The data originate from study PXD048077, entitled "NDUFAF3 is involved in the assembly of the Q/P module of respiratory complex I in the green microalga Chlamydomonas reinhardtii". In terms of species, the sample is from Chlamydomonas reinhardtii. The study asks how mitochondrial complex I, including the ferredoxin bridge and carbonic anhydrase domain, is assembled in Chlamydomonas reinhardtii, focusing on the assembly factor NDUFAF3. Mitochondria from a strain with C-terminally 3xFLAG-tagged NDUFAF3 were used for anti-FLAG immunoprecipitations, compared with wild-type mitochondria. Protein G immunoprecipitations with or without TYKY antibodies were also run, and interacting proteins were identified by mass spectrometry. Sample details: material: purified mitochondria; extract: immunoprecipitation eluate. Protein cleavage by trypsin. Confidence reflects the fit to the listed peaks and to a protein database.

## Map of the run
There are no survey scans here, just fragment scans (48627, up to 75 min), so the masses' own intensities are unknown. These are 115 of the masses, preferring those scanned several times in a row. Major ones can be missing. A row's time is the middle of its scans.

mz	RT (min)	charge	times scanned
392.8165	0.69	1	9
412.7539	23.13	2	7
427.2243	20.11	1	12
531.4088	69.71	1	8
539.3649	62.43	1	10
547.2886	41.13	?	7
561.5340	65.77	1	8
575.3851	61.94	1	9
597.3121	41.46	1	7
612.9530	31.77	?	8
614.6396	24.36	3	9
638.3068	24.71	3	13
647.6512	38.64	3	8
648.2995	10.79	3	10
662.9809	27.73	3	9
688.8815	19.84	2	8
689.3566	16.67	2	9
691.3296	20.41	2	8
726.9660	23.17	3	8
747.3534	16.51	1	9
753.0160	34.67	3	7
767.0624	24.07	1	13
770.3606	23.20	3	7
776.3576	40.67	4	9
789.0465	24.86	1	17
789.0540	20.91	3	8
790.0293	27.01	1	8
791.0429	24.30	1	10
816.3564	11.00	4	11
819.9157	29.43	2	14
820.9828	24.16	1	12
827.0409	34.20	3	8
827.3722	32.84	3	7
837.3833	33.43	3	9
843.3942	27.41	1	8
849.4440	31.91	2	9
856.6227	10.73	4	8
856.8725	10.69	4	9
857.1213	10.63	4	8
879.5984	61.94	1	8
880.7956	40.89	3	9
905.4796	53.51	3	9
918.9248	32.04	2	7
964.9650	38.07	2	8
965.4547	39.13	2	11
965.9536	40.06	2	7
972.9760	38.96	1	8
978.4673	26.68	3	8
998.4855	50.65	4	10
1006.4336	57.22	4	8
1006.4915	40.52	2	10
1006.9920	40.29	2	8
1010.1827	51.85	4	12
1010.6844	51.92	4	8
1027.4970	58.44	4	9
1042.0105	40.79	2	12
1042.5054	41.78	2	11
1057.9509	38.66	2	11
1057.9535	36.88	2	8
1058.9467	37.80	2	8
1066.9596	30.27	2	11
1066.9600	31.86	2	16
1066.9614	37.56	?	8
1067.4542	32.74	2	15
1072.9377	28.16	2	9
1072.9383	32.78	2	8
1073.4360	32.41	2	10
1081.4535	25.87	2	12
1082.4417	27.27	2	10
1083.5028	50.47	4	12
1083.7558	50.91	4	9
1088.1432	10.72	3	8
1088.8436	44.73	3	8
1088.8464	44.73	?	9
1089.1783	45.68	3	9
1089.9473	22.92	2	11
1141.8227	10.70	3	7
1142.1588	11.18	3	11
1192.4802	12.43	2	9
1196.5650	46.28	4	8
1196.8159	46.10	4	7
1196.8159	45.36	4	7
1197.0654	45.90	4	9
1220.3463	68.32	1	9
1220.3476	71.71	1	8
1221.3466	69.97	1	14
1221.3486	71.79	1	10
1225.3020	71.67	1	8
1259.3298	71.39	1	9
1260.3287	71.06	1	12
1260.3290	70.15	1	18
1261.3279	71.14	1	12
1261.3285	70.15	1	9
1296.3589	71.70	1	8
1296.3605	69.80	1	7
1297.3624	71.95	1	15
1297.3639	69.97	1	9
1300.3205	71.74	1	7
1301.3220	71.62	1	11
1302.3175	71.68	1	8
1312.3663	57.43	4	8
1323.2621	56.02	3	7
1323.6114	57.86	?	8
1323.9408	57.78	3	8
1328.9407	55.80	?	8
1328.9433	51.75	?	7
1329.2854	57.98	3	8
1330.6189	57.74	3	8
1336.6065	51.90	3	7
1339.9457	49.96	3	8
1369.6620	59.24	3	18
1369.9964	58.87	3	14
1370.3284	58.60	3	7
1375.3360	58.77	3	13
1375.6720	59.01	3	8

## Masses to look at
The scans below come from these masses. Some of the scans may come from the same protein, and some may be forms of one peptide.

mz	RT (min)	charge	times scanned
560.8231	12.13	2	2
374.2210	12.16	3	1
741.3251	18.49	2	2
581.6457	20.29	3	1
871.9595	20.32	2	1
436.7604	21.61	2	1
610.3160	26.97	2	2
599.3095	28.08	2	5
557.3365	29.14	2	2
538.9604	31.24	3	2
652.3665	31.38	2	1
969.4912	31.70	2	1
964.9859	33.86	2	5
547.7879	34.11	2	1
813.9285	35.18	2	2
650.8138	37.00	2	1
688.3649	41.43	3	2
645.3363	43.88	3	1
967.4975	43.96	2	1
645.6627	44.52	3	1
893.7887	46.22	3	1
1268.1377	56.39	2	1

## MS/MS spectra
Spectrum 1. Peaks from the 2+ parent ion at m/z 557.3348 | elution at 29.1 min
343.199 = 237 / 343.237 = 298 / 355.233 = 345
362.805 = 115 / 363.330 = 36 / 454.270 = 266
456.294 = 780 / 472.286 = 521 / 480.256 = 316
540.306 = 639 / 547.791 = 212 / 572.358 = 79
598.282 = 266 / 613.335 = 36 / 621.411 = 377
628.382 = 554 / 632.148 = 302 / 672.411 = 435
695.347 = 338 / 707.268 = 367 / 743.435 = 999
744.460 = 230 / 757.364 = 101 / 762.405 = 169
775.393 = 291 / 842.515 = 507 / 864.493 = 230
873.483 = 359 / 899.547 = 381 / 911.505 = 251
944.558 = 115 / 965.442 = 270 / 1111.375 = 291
Matched peaks: nothing assigned
Potential peptides: no reliable match

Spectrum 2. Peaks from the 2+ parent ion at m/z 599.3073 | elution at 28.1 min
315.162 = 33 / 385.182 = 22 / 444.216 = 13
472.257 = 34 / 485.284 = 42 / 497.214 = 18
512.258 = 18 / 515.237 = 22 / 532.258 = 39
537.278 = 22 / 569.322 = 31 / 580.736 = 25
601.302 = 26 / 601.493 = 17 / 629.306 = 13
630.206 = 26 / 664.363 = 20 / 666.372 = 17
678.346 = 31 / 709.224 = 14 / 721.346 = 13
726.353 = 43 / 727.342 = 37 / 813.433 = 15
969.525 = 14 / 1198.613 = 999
Matched peaks: 315.162 (b5++), 385.182 (b3), 472.257 (y4), 532.258 (b4), 569.322 (y5), 629.306 (b5), 666.372 (y6), 726.353 (b6), 813.433 (y7), 969.525 (y8)
Potential peptides:
1) [Acetyl]-ADRFPPPPMK: 99%
From: NADH dehydrogenase [ubiquinone] 1 beta subcomplex subunit 7 (CHLRE_06g278188v5, Q6UKY7)

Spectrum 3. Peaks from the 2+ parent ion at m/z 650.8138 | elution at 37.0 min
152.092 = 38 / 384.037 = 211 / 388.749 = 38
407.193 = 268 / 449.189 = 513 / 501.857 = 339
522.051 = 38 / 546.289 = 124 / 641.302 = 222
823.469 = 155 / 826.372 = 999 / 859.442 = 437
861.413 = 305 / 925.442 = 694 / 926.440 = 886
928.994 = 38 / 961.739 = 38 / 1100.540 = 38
Matched peaks: 407.193 (y3), 546.289 (b5), 826.372 (y7), 925.442 (y8)
Potential peptides:
1) DFIVANYAEMK: 99%
From: NADH:ubiquinone oxidoreductase B8 subunit (CHLRE_16g679500v5, Q6V9A9)

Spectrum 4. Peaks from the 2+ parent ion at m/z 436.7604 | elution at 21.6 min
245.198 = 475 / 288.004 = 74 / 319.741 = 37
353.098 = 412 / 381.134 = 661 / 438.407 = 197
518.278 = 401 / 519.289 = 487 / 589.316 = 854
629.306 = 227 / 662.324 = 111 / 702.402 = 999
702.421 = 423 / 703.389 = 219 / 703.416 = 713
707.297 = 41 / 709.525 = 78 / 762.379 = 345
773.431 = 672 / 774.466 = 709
Matched peaks: 518.278 (y4), 589.316 (y5), 702.402 (y6), 773.431 (y7)
Potential peptides:
1) VAIAIEEK: 98%
From: NADH dehydrogenase [ubiquinone] 1 beta subcomplex subunit 7 (CHLRE_06g278188v5, Q6UKY7)

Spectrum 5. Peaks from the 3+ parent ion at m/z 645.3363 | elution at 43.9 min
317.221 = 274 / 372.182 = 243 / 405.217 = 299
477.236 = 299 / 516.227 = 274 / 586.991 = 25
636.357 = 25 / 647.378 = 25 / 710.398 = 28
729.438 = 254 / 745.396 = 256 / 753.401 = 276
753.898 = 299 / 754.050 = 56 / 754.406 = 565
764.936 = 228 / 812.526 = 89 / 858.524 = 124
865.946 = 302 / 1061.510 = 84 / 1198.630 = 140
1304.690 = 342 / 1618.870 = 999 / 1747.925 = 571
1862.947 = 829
Matched peaks: 317.221 (y3), 477.236 (internal ELSF), 516.227 (b5), 636.357 (y12++), 729.438 (y7), 753.401 (y14++), 753.898 (y14++ iso1), 865.946 (b16++), 1618.870 (y15), 1747.925 (y16), 1862.947 (y17)
Potential peptides:
1) ADELSFADVEKNINALGK: 99%
From: dihydrolipoyllysine-residue succinyltransferase (CHLRE_07g343700v5, A8ITS8)

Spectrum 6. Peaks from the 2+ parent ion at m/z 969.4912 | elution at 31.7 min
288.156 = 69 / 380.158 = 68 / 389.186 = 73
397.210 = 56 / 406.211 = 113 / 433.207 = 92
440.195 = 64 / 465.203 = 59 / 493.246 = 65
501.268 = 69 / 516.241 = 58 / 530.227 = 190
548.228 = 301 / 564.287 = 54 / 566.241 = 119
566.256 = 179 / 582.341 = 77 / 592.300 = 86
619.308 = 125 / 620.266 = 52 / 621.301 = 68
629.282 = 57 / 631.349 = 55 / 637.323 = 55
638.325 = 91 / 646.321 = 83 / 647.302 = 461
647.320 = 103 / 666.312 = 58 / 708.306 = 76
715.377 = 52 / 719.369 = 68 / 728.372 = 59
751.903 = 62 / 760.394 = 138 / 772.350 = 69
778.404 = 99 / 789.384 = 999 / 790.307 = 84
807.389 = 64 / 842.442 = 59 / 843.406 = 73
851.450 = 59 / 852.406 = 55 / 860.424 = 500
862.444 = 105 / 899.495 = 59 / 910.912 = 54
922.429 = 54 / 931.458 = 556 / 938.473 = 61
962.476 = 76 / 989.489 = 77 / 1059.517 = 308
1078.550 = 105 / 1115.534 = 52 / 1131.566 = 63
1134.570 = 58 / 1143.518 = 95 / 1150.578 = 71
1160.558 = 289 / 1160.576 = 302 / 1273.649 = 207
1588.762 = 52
Matched peaks: 406.211 (y4), 465.203 (b4), 493.246 (y5), 548.228 (b5-H2O), 566.241 (b5), 637.323 (y13++), 647.302 (b6-H2O), 728.372 (y15-H2O++), 760.394 (b7-H2O), 772.350 (y8-NH3), 778.404 (b7), 789.384 (y8), 843.406 (y9-NH3), 860.424 (y9), 931.458 (y10), 989.489 (b9-H2O), 1059.517 (y11), 1078.550 (b10), 1131.566 (b11-H2O), 1143.518 (y12-NH3), 1160.558 (y12), 1273.649 (y13), 1588.762 (y16)
Potential peptides:
1) SYVDTVLTQAAPQASGSSR: 99%
From: Uncharacterized protein (CHLRE_07g327850v5, A0A2K3DJM7)

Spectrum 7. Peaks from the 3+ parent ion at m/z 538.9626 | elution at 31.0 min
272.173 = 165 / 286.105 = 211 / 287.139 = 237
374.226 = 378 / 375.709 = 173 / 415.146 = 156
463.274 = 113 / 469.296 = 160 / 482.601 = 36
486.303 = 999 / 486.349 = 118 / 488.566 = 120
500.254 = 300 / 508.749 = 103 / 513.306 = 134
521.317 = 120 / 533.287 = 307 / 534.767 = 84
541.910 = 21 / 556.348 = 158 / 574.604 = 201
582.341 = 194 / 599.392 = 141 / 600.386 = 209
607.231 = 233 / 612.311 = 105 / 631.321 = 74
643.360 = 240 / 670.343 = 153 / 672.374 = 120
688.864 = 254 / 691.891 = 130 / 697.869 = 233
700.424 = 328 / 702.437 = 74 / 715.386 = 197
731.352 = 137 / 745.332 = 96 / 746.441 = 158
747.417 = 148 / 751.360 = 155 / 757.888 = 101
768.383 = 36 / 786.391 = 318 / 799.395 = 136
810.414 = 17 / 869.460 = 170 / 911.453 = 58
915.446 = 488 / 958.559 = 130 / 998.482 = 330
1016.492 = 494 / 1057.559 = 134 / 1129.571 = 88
Matched peaks: 272.173 (y2), 486.303 (y4), 508.749 (b10++), 513.306 (b5), 533.287 (parent-NH3+++), 599.392 (y5), 700.424 (y6), 768.383 (b8-H2O), 786.391 (b8), 915.446 (b9), 998.482 (b10-H2O), 1016.492 (b10), 1129.571 (b11)
Potential peptides:
1) DGIKVASDETLLTPR: 90%
From: Magnesium-protoporphyrin IX monomethyl ester [oxidative] cyclase 2, chloroplastic (CTH1, Q9AR22)

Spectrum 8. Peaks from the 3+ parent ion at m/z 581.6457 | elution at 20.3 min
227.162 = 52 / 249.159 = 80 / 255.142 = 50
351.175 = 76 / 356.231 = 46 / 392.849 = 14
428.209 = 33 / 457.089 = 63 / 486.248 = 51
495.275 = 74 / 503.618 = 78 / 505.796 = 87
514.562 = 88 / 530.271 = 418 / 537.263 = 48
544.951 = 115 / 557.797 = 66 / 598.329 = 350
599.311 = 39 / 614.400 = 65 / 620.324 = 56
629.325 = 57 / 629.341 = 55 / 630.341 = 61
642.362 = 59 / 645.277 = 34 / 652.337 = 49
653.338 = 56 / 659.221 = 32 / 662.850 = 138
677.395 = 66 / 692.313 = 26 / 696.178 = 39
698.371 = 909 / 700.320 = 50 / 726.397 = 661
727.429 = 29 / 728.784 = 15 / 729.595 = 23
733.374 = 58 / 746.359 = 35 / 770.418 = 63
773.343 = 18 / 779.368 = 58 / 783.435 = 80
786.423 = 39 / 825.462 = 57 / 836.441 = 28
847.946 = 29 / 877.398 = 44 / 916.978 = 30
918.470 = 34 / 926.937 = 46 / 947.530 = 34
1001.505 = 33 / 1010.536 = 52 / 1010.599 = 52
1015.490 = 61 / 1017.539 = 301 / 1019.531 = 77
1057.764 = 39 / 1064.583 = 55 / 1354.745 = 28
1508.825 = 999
Matched peaks: 255.142 (y2-NH3), 356.231 (internal AGKV), 505.796 (y10++), 530.271 (y5), 557.797 (b11++), 598.329 (y12++), 629.341 (y6), 645.277 (b6-NH3), 662.850 (y13++), 698.371 (y14++), 726.397 (y7), 773.343 (b8-NH3), 825.462 (y8), 836.441 (y16++), 918.470 (b9), 1017.539 (b10), 1064.583 (y11-NH3), 1508.825 (y15)
Potential peptides:
1) AYLAENAGKVPVGSNPR: 99%
From: Large ribosomal subunit protein bL28c (CHLRE_06g265800v5, A8HWS8)

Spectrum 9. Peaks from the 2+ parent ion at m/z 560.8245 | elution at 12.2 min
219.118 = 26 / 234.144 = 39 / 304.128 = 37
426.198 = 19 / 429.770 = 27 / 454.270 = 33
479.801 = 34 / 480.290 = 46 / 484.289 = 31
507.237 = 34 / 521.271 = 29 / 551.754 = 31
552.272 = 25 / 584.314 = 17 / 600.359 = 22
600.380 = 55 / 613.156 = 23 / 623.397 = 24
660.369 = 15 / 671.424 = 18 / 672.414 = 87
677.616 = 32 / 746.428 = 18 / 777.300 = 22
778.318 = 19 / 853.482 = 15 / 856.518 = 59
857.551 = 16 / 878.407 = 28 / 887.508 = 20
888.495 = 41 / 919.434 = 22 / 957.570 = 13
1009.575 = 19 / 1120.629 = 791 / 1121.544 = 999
Matched peaks: 234.144 (y2), 304.128 (b3-H2O), 521.271 (b5), 600.380 (y6), 856.518 (y9), 887.508 (b9), 957.570 (y10), 1120.629 (parent)
Potential peptides:
1) YTGKAPGVISK: 90%
From: dihydrolipoyllysine-residue succinyltransferase (CHLRE_07g343700v5, A8ITS8)

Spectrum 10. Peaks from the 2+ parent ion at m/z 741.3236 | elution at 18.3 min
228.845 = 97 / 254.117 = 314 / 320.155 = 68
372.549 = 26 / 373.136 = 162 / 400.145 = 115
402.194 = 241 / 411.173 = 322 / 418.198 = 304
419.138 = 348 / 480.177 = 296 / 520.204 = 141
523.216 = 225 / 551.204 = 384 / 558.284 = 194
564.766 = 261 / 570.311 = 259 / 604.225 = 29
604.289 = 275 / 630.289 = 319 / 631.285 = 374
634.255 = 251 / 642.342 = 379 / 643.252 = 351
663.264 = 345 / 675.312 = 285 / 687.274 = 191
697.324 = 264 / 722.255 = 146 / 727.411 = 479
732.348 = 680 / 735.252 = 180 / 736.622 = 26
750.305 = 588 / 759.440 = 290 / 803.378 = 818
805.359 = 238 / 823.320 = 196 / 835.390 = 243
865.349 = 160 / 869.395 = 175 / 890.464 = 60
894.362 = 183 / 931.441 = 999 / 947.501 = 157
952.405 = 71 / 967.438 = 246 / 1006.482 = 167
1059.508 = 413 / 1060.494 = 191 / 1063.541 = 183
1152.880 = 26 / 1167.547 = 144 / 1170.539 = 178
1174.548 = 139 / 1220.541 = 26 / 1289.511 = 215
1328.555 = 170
Matched peaks: 402.194 (y7++), 418.198 (y3), 480.177 (b5), 523.216 (a6), 551.204 (b6), 604.289 (y4), 631.285 (y13++), 675.312 (y5), 732.348 (y6), 750.305 (b9), 803.378 (y7), 931.441 (y9), 1059.508 (y11), 1289.511 (b14-H2O)
Potential peptides:
1) YGSDGAGAAGAWNER: 99%
From: Uncharacterized protein (CHLRE_07g327850v5, A0A2K3DJM7)

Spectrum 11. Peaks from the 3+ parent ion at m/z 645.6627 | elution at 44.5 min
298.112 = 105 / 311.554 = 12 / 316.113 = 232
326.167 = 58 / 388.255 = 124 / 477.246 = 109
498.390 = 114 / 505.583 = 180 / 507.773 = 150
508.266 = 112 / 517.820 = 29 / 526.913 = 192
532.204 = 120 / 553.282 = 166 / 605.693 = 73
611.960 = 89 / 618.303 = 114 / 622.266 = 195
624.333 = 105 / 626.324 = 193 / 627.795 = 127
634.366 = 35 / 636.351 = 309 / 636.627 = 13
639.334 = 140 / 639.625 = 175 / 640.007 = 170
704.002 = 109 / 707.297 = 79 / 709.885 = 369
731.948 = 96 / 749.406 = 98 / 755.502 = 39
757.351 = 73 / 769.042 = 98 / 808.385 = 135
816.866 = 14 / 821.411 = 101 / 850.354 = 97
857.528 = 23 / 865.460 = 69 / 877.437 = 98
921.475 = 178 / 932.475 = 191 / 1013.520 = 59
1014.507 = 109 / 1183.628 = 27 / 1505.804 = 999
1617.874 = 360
Matched peaks: 316.113 (b3), 388.255 (y4), 636.351 (y12++), 639.334 (parent-H2O+++), 709.885 (y13++), 857.528 (y8), 865.460 (y16-H2O++), 1183.628 (y11-NH3), 1505.804 (y14)
Potential peptides:
1) ADELSFADVEKNINALGK at M+1: 80%
2) another sequence or form: 20%
From: dihydrolipoyllysine-residue succinyltransferase (CHLRE_07g343700v5, A8ITS8), if the peptide is right

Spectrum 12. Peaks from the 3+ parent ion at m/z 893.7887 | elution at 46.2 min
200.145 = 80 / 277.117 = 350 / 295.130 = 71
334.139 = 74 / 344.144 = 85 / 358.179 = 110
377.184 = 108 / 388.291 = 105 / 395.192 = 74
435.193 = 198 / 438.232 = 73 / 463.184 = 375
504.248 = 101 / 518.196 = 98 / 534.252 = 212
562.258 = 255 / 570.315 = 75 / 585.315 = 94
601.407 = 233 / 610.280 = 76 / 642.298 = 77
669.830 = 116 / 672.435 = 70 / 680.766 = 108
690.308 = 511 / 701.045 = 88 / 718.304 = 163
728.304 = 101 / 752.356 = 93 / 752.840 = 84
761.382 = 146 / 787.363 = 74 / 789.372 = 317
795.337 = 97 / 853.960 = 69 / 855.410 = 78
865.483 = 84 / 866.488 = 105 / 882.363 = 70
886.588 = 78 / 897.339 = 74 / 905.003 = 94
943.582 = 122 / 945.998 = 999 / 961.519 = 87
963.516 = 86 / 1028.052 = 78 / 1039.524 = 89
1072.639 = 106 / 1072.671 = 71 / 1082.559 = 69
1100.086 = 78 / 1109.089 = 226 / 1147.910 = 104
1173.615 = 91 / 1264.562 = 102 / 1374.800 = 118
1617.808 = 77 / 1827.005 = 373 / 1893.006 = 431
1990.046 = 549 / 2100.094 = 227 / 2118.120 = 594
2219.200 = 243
Matched peaks: 277.117 (internal FE), 334.139 (b3), 388.291 (y3), 463.184 (b4), 504.248 (internal FEVQ), 534.252 (a5), 562.258 (b5), 601.407 (y5), 672.435 (y6), 690.308 (b6), 761.382 (a7), 789.372 (b7), 853.960 (y16++), 886.588 (y8), 943.582 (y9), 945.998 (y18++), 1072.639 (y10), 1100.086 (y21-H2O++), 1109.089 (y21++), 1173.615 (y22++), 1990.046 (y19), 2100.094 (y20-H2O), 2118.120 (y20)
Potential peptides:
1) DAFEVQVPSM[Oxidation]GESITEGTIANVLKK: 98%
From: dihydrolipoyllysine-residue succinyltransferase (CHLRE_07g343700v5, A8ITS8)

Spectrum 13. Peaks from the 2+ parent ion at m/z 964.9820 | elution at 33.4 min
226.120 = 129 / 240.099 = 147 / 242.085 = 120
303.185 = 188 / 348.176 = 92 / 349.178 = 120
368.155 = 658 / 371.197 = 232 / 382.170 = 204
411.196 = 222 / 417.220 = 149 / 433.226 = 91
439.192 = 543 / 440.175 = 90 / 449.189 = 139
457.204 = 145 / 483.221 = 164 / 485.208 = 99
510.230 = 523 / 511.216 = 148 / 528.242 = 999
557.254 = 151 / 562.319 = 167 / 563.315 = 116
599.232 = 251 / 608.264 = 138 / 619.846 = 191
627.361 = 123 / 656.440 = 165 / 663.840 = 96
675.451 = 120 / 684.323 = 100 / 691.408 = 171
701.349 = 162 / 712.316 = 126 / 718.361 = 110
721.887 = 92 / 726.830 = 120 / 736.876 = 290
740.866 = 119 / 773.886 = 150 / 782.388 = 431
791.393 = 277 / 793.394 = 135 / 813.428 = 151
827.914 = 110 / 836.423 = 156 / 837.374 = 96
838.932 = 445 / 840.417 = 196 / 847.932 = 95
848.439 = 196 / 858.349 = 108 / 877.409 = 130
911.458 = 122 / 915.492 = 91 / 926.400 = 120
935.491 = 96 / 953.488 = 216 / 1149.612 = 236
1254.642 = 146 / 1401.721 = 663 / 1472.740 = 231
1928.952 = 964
Matched peaks: 240.099 (b2-H2O), 348.176 (y3), 368.155 (b3-H2O), 439.192 (b4-H2O), 440.175 (b4-NH3), 457.204 (b4), 510.230 (b5-H2O), 511.216 (b5-NH3), 528.242 (b5), 599.232 (internal PEDQE), 608.264 (b6-NH3), 684.323 (b12++), 701.349 (y12++), 712.316 (internal PEDQEL), 736.876 (y13++), 740.866 (b13++), 782.388 (b14-H2O++), 791.393 (b14++), 827.914 (y15-NH3++), 836.423 (y15++), 838.932 (b15-H2O++), 847.932 (b15++), 915.492 (y8-NH3), 1401.721 (y12), 1472.740 (y13), 1928.952 (parent)
Potential peptides:
1) EQQAAPEDQELKITLSE: 90%
From: Large ribosomal subunit protein bL28c (CHLRE_06g265800v5, A8HWS8)

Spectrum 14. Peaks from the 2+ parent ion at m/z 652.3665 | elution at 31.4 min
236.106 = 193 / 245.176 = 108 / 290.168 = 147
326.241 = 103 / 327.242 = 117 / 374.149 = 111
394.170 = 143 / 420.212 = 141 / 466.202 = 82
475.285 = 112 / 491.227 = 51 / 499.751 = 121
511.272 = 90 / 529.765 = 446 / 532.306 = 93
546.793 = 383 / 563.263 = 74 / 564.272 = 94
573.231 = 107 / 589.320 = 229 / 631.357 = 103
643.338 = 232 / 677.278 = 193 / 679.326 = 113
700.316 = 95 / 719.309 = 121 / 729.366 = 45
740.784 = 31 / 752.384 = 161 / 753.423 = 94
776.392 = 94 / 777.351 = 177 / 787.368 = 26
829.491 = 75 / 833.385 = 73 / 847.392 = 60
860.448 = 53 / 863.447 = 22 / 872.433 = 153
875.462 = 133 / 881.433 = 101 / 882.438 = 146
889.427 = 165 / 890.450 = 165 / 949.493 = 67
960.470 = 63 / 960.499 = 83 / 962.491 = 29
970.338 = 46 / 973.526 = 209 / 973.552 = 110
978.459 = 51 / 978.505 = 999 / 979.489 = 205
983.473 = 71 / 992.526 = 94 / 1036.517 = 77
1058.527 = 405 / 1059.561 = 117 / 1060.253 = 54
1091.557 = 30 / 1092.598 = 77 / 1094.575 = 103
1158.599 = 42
Matched peaks: 326.241 (b3), 475.285 (y4), 532.306 (y5), 589.320 (y6), 752.384 (y7), 881.433 (y8), 960.470 (y9-H2O), 978.505 (y9), 1091.557 (y10)
Potential peptides:
1) VLLPEYGGSQIK: 99%
From: Protein groES (CHLRE_03g178450v5, A8IDN1)

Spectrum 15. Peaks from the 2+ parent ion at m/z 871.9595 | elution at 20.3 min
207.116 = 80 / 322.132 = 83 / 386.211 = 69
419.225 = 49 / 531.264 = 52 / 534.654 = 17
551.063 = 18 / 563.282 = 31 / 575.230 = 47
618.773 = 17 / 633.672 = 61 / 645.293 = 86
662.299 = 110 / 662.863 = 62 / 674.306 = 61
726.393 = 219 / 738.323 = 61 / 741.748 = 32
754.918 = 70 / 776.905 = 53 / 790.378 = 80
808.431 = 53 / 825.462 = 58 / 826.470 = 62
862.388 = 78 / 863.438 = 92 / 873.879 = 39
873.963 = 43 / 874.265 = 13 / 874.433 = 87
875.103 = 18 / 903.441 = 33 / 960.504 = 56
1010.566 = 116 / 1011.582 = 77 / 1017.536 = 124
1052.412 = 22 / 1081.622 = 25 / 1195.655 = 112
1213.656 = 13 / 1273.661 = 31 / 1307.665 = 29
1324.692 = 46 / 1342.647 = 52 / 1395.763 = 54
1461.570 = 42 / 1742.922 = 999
The same neutral mass as scan 8, at another charge and at about the same time. The peaks in common include that scan's b10, y7, y8 and y13++.
Matched peaks: 207.116 (a2), 386.211 (y3), 419.225 (b4), 645.293 (b6-NH3), 662.863 (y13++), 726.393 (y7), 754.918 (y15++), 790.378 (b8), 808.431 (y8-NH3), 825.462 (y8), 863.438 (parent-NH3++), 1010.566 (y10), 1017.536 (b10), 1081.622 (y11), 1195.655 (y12), 1213.656 (b12), 1307.665 (y13-NH3), 1324.692 (y13), 1742.922 (parent)
Potential peptides:
1) AYLAENAGKVPVGSNPR: 99%
From: Large ribosomal subunit protein bL28c (CHLRE_06g265800v5, A8HWS8)

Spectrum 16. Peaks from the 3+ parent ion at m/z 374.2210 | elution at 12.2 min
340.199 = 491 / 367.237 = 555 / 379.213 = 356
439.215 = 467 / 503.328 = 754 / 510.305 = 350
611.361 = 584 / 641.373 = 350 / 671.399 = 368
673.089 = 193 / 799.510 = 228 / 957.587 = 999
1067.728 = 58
Matched peaks: 367.237 (internal PGVI), 503.328 (y5), 671.399 (y7), 799.510 (y8), 957.587 (y10)
Potential peptides:
1) YTGKAPGVISK: 90%
From: dihydrolipoyllysine-residue succinyltransferase (CHLRE_07g343700v5, A8ITS8)

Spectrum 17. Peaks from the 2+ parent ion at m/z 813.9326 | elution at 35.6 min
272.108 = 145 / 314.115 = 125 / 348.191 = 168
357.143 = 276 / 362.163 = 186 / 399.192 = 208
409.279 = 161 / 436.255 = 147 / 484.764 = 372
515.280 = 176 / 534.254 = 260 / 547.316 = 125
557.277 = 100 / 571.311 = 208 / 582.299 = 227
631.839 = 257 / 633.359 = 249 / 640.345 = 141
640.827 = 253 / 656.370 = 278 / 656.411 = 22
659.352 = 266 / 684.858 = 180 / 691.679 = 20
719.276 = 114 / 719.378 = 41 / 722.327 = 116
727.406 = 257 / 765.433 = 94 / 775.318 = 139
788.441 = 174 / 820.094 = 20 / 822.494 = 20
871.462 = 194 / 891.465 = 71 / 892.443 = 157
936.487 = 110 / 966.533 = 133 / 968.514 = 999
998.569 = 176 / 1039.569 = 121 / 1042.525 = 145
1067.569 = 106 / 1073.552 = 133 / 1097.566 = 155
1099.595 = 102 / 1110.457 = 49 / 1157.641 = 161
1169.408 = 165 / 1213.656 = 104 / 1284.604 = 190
Matched peaks: 348.191 (b3), 484.764 (y10++), 640.345 (y13++), 656.370 (y6), 659.352 (b6), 727.406 (y7), 871.462 (y9), 968.514 (y10), 1067.569 (y11)
Potential peptides:
1) FLSPDVPGSAPELAAR: 90%
From: Cytochrome P450 (CHLRE_14g626400v5, A0A2K3CYC3)

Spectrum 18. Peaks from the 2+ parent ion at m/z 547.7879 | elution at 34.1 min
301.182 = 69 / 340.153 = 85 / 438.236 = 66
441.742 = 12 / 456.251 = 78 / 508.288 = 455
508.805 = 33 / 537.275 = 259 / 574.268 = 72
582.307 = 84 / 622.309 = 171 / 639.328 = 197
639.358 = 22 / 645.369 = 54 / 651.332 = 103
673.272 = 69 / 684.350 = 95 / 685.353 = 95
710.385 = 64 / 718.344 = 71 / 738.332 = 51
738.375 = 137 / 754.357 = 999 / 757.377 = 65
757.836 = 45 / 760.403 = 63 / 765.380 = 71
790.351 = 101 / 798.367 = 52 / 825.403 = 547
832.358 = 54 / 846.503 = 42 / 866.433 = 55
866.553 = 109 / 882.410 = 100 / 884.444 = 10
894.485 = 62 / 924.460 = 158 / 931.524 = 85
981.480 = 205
Matched peaks: 438.236 (b5-H2O), 456.251 (b5), 508.288 (y4), 622.309 (y5-NH3), 639.328 (y5), 754.357 (y6), 825.403 (y7), 924.460 (y8), 981.480 (y9)
Potential peptides:
1) LGVADMGLYR: 99%
From: Uncharacterized protein (CHLRE_07g327850v5, A0A2K3DJM7)

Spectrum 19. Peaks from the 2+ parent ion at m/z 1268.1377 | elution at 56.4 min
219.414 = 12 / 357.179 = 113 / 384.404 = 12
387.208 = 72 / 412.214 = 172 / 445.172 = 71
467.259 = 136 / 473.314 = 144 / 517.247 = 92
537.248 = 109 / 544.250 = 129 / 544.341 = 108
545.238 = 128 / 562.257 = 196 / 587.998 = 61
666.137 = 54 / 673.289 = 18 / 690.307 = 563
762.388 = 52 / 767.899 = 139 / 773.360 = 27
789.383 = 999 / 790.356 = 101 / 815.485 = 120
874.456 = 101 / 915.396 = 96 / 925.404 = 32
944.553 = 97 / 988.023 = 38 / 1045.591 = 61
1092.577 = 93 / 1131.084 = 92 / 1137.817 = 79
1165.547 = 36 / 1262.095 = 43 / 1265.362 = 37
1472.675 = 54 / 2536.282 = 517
Relative to scan 12, this peptide measures about 144.08 Da lighter. The peaks in common include that scan's b5, b6 and b7.
Matched peaks: 357.179 (internal EVQ), 445.172 (b4-H2O), 473.314 (y4), 544.250 (b5-H2O), 544.341 (y5), 562.257 (b5), 673.289 (b6-NH3), 690.307 (b6), 789.383 (b7), 815.485 (y8), 944.553 (y9), 1045.591 (y10), 1092.577 (y21-H2O++), 1472.675 (b14-H2O)
Potential peptides:
1) DAFEVQVPSMGESITEGTIANVLK: 90%
From: dihydrolipoyllysine-residue succinyltransferase (CHLRE_07g343700v5, A8ITS8)

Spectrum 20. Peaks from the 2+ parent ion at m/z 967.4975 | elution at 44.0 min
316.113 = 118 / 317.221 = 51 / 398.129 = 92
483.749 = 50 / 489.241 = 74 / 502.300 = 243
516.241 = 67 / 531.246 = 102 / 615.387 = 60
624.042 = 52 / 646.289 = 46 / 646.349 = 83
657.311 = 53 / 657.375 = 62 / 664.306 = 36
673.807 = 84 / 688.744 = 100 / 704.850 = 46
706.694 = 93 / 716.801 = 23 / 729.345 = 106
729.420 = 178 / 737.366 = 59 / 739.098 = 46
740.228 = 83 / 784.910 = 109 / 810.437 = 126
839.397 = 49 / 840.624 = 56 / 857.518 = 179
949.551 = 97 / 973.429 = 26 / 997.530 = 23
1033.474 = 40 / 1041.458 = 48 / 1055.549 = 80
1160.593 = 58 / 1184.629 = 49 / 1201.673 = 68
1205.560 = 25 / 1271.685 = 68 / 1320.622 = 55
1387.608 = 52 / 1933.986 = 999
Matched peaks: 316.113 (b3), 317.221 (y3), 502.300 (y5), 615.387 (y6), 729.420 (y7), 857.518 (y8), 1205.560 (b11), 1271.685 (y12), 1933.986 (parent)
Potential peptides:
1) ADELSFADVEKNINALGK: 90%
From: dihydrolipoyllysine-residue succinyltransferase (CHLRE_07g343700v5, A8ITS8)

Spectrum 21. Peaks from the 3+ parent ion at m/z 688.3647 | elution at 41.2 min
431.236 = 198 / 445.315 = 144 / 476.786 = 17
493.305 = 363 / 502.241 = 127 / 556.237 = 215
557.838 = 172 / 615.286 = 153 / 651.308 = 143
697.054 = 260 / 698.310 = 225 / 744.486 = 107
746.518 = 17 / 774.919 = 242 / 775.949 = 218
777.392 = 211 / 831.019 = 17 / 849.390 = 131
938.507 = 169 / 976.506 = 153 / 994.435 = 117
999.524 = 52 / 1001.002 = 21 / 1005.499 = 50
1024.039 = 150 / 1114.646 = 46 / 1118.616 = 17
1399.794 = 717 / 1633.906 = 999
Matched peaks: 445.315 (y4), 493.305 (y9++), 557.838 (y10++), 651.308 (b12-H2O++), 938.507 (y17++), 1114.646 (y10), 1399.794 (y13), 1633.906 (y15)
Potential peptides:
1) ADELSFADVEKNINALGKK at M+1: 45%
2) another sequence or form: 55%
From: dihydrolipoyllysine-residue succinyltransferase (CHLRE_07g343700v5, A8ITS8), if the peptide is right

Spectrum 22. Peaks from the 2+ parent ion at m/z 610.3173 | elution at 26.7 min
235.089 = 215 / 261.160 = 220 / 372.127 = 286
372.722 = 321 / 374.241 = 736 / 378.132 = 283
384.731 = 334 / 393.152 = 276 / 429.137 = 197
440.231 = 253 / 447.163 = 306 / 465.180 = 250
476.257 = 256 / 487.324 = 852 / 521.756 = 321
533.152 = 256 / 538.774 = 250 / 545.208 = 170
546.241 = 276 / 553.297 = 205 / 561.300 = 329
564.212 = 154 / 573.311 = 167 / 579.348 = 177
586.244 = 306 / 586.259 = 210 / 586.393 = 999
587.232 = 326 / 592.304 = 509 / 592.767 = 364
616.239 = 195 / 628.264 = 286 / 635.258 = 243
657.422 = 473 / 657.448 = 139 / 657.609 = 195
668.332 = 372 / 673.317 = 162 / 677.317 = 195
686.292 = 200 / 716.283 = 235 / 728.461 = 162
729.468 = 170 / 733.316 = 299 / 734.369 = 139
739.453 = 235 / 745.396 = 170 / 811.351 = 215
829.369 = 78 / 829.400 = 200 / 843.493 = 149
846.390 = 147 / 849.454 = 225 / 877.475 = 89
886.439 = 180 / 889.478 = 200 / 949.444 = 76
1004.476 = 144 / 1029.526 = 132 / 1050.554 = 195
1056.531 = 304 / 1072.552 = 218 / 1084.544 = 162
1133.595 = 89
Matched peaks: 261.160 (y2), 374.241 (y3), 378.132 (b3), 487.324 (y4), 545.208 (b5-H2O), 586.393 (y5), 616.239 (b6-H2O), 657.422 (y6), 716.283 (b7-NH3), 728.461 (y7), 733.316 (b7), 829.369 (b8-NH3), 846.390 (b8), 1072.552 (y10)
Potential peptides:
1) FDDNAAVIINK: 99%
From: Large ribosomal subunit protein uL14c (rpl14, P11094)

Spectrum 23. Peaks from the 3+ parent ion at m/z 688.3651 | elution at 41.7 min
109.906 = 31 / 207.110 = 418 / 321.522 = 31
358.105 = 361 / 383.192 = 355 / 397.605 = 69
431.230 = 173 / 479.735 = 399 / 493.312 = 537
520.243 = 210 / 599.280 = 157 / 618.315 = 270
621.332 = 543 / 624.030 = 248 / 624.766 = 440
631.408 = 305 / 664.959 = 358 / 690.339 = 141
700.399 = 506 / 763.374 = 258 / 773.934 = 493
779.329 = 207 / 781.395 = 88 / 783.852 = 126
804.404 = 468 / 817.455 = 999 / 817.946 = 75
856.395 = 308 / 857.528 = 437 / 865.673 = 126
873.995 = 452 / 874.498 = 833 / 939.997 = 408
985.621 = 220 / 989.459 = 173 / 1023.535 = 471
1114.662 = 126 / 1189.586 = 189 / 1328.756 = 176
Matched peaks: 493.312 (y9++), 700.399 (y13++), 773.934 (y14++), 817.455 (y15++), 857.528 (y8), 873.995 (y16++), 874.498 (y16++ iso1), 985.621 (y9), 1114.662 (y10), 1328.756 (y12)
Potential peptides:
1) ADELSFADVEKNINALGKK at M+1: 90%
From: dihydrolipoyllysine-residue succinyltransferase (CHLRE_07g343700v5, A8ITS8)

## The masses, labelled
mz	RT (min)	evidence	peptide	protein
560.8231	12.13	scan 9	YTGKAPGVISK	dihydrolipoyllysine-residue succinyltransferase (A8ITS8)
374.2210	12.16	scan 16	YTGKAPGVISK	dihydrolipoyllysine-residue succinyltransferase (A8ITS8)
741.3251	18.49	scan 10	YGSDGAGAAGAWNER	Uncharacterized protein (A0A2K3DJM7)
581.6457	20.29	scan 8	AYLAENAGKVPVGSNPR	Large ribosomal subunit protein bL28c (A8HWS8)
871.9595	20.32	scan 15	AYLAENAGKVPVGSNPR	Large ribosomal subunit protein bL28c (A8HWS8)
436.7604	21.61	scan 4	VAIAIEEK	NADH dehydrogenase [ubiquinone] 1 beta subcomplex subunit 7 (Q6UKY7)
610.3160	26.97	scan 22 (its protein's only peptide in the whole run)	FDDNAAVIINK	rpl14 (rests on one peptide)
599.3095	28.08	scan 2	[Acetyl]-ADRFPPPPMK	NADH dehydrogenase [ubiquinone] 1 beta subcomplex subunit 7 (Q6UKY7)
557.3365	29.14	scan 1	unassigned	-
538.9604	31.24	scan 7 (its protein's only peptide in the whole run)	DGIKVASDETLLTPR	CTH1 (rests on one peptide)
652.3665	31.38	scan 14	VLLPEYGGSQIK	Protein groES (A8IDN1)
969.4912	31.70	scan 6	SYVDTVLTQAAPQASGSSR	Uncharacterized protein (A0A2K3DJM7)
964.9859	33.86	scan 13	EQQAAPEDQELKITLSE	Large ribosomal subunit protein bL28c (A8HWS8)
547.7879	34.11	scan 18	LGVADMGLYR	Uncharacterized protein (A0A2K3DJM7)
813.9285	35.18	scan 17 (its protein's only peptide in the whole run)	FLSPDVPGSAPELAAR	Cytochrome P450 (A0A2K3CYC3) (rests on one peptide)
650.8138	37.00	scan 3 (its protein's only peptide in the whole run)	DFIVANYAEMK	NADH:ubiquinone oxidoreductase B8 subunit (Q6V9A9) (rests on one peptide)
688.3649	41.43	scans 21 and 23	ADELSFADVEKNINALGKK at M+1	dihydrolipoyllysine-residue succinyltransferase (A8ITS8)
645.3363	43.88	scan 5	ADELSFADVEKNINALGK	dihydrolipoyllysine-residue succinyltransferase (A8ITS8)
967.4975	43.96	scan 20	ADELSFADVEKNINALGK	dihydrolipoyllysine-residue succinyltransferase (A8ITS8)
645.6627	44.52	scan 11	ADELSFADVEKNINALGK at M+1 (uncertain)	dihydrolipoyllysine-residue succinyltransferase (A8ITS8), if the peptide is right
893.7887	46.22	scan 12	DAFEVQVPSM[Oxidation]GESITEGTIANVLKK	dihydrolipoyllysine-residue succinyltransferase (A8ITS8)
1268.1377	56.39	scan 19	DAFEVQVPSMGESITEGTIANVLK	dihydrolipoyllysine-residue succinyltransferase (A8ITS8)

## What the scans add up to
- Scans 2 and 4: 2 peptides of NADH dehydrogenase [ubiquinone] 1 beta subcomplex subunit 7 (CHLRE_06g278188v5, Q6UKY7). These scans cover residues 2-11 and 71-78 of its 86 residues.
- Scans 5, 9, 12, 16, 19, 20 and 23: 5 peptides of dihydrolipoyllysine-residue succinyltransferase (CHLRE_07g343700v5, A8ITS8). These scans cover residues 82-106, 131-141 and 332-350 of its 450 residues. Scans 11 and 21 may belong here too.
- Scans 6, 10 and 18: 3 peptides of Uncharacterized protein (CHLRE_07g327850v5, A0A2K3DJM7). These scans cover residues 236-250, 377-395 and 614-623 of its 1113 residues.
- Scans 8, 13 and 15: 2 peptides of Large ribosomal subunit protein bL28c (CHLRE_06g265800v5, A8HWS8). These scans cover residues 121-137 and 179-195 of its 195 residues.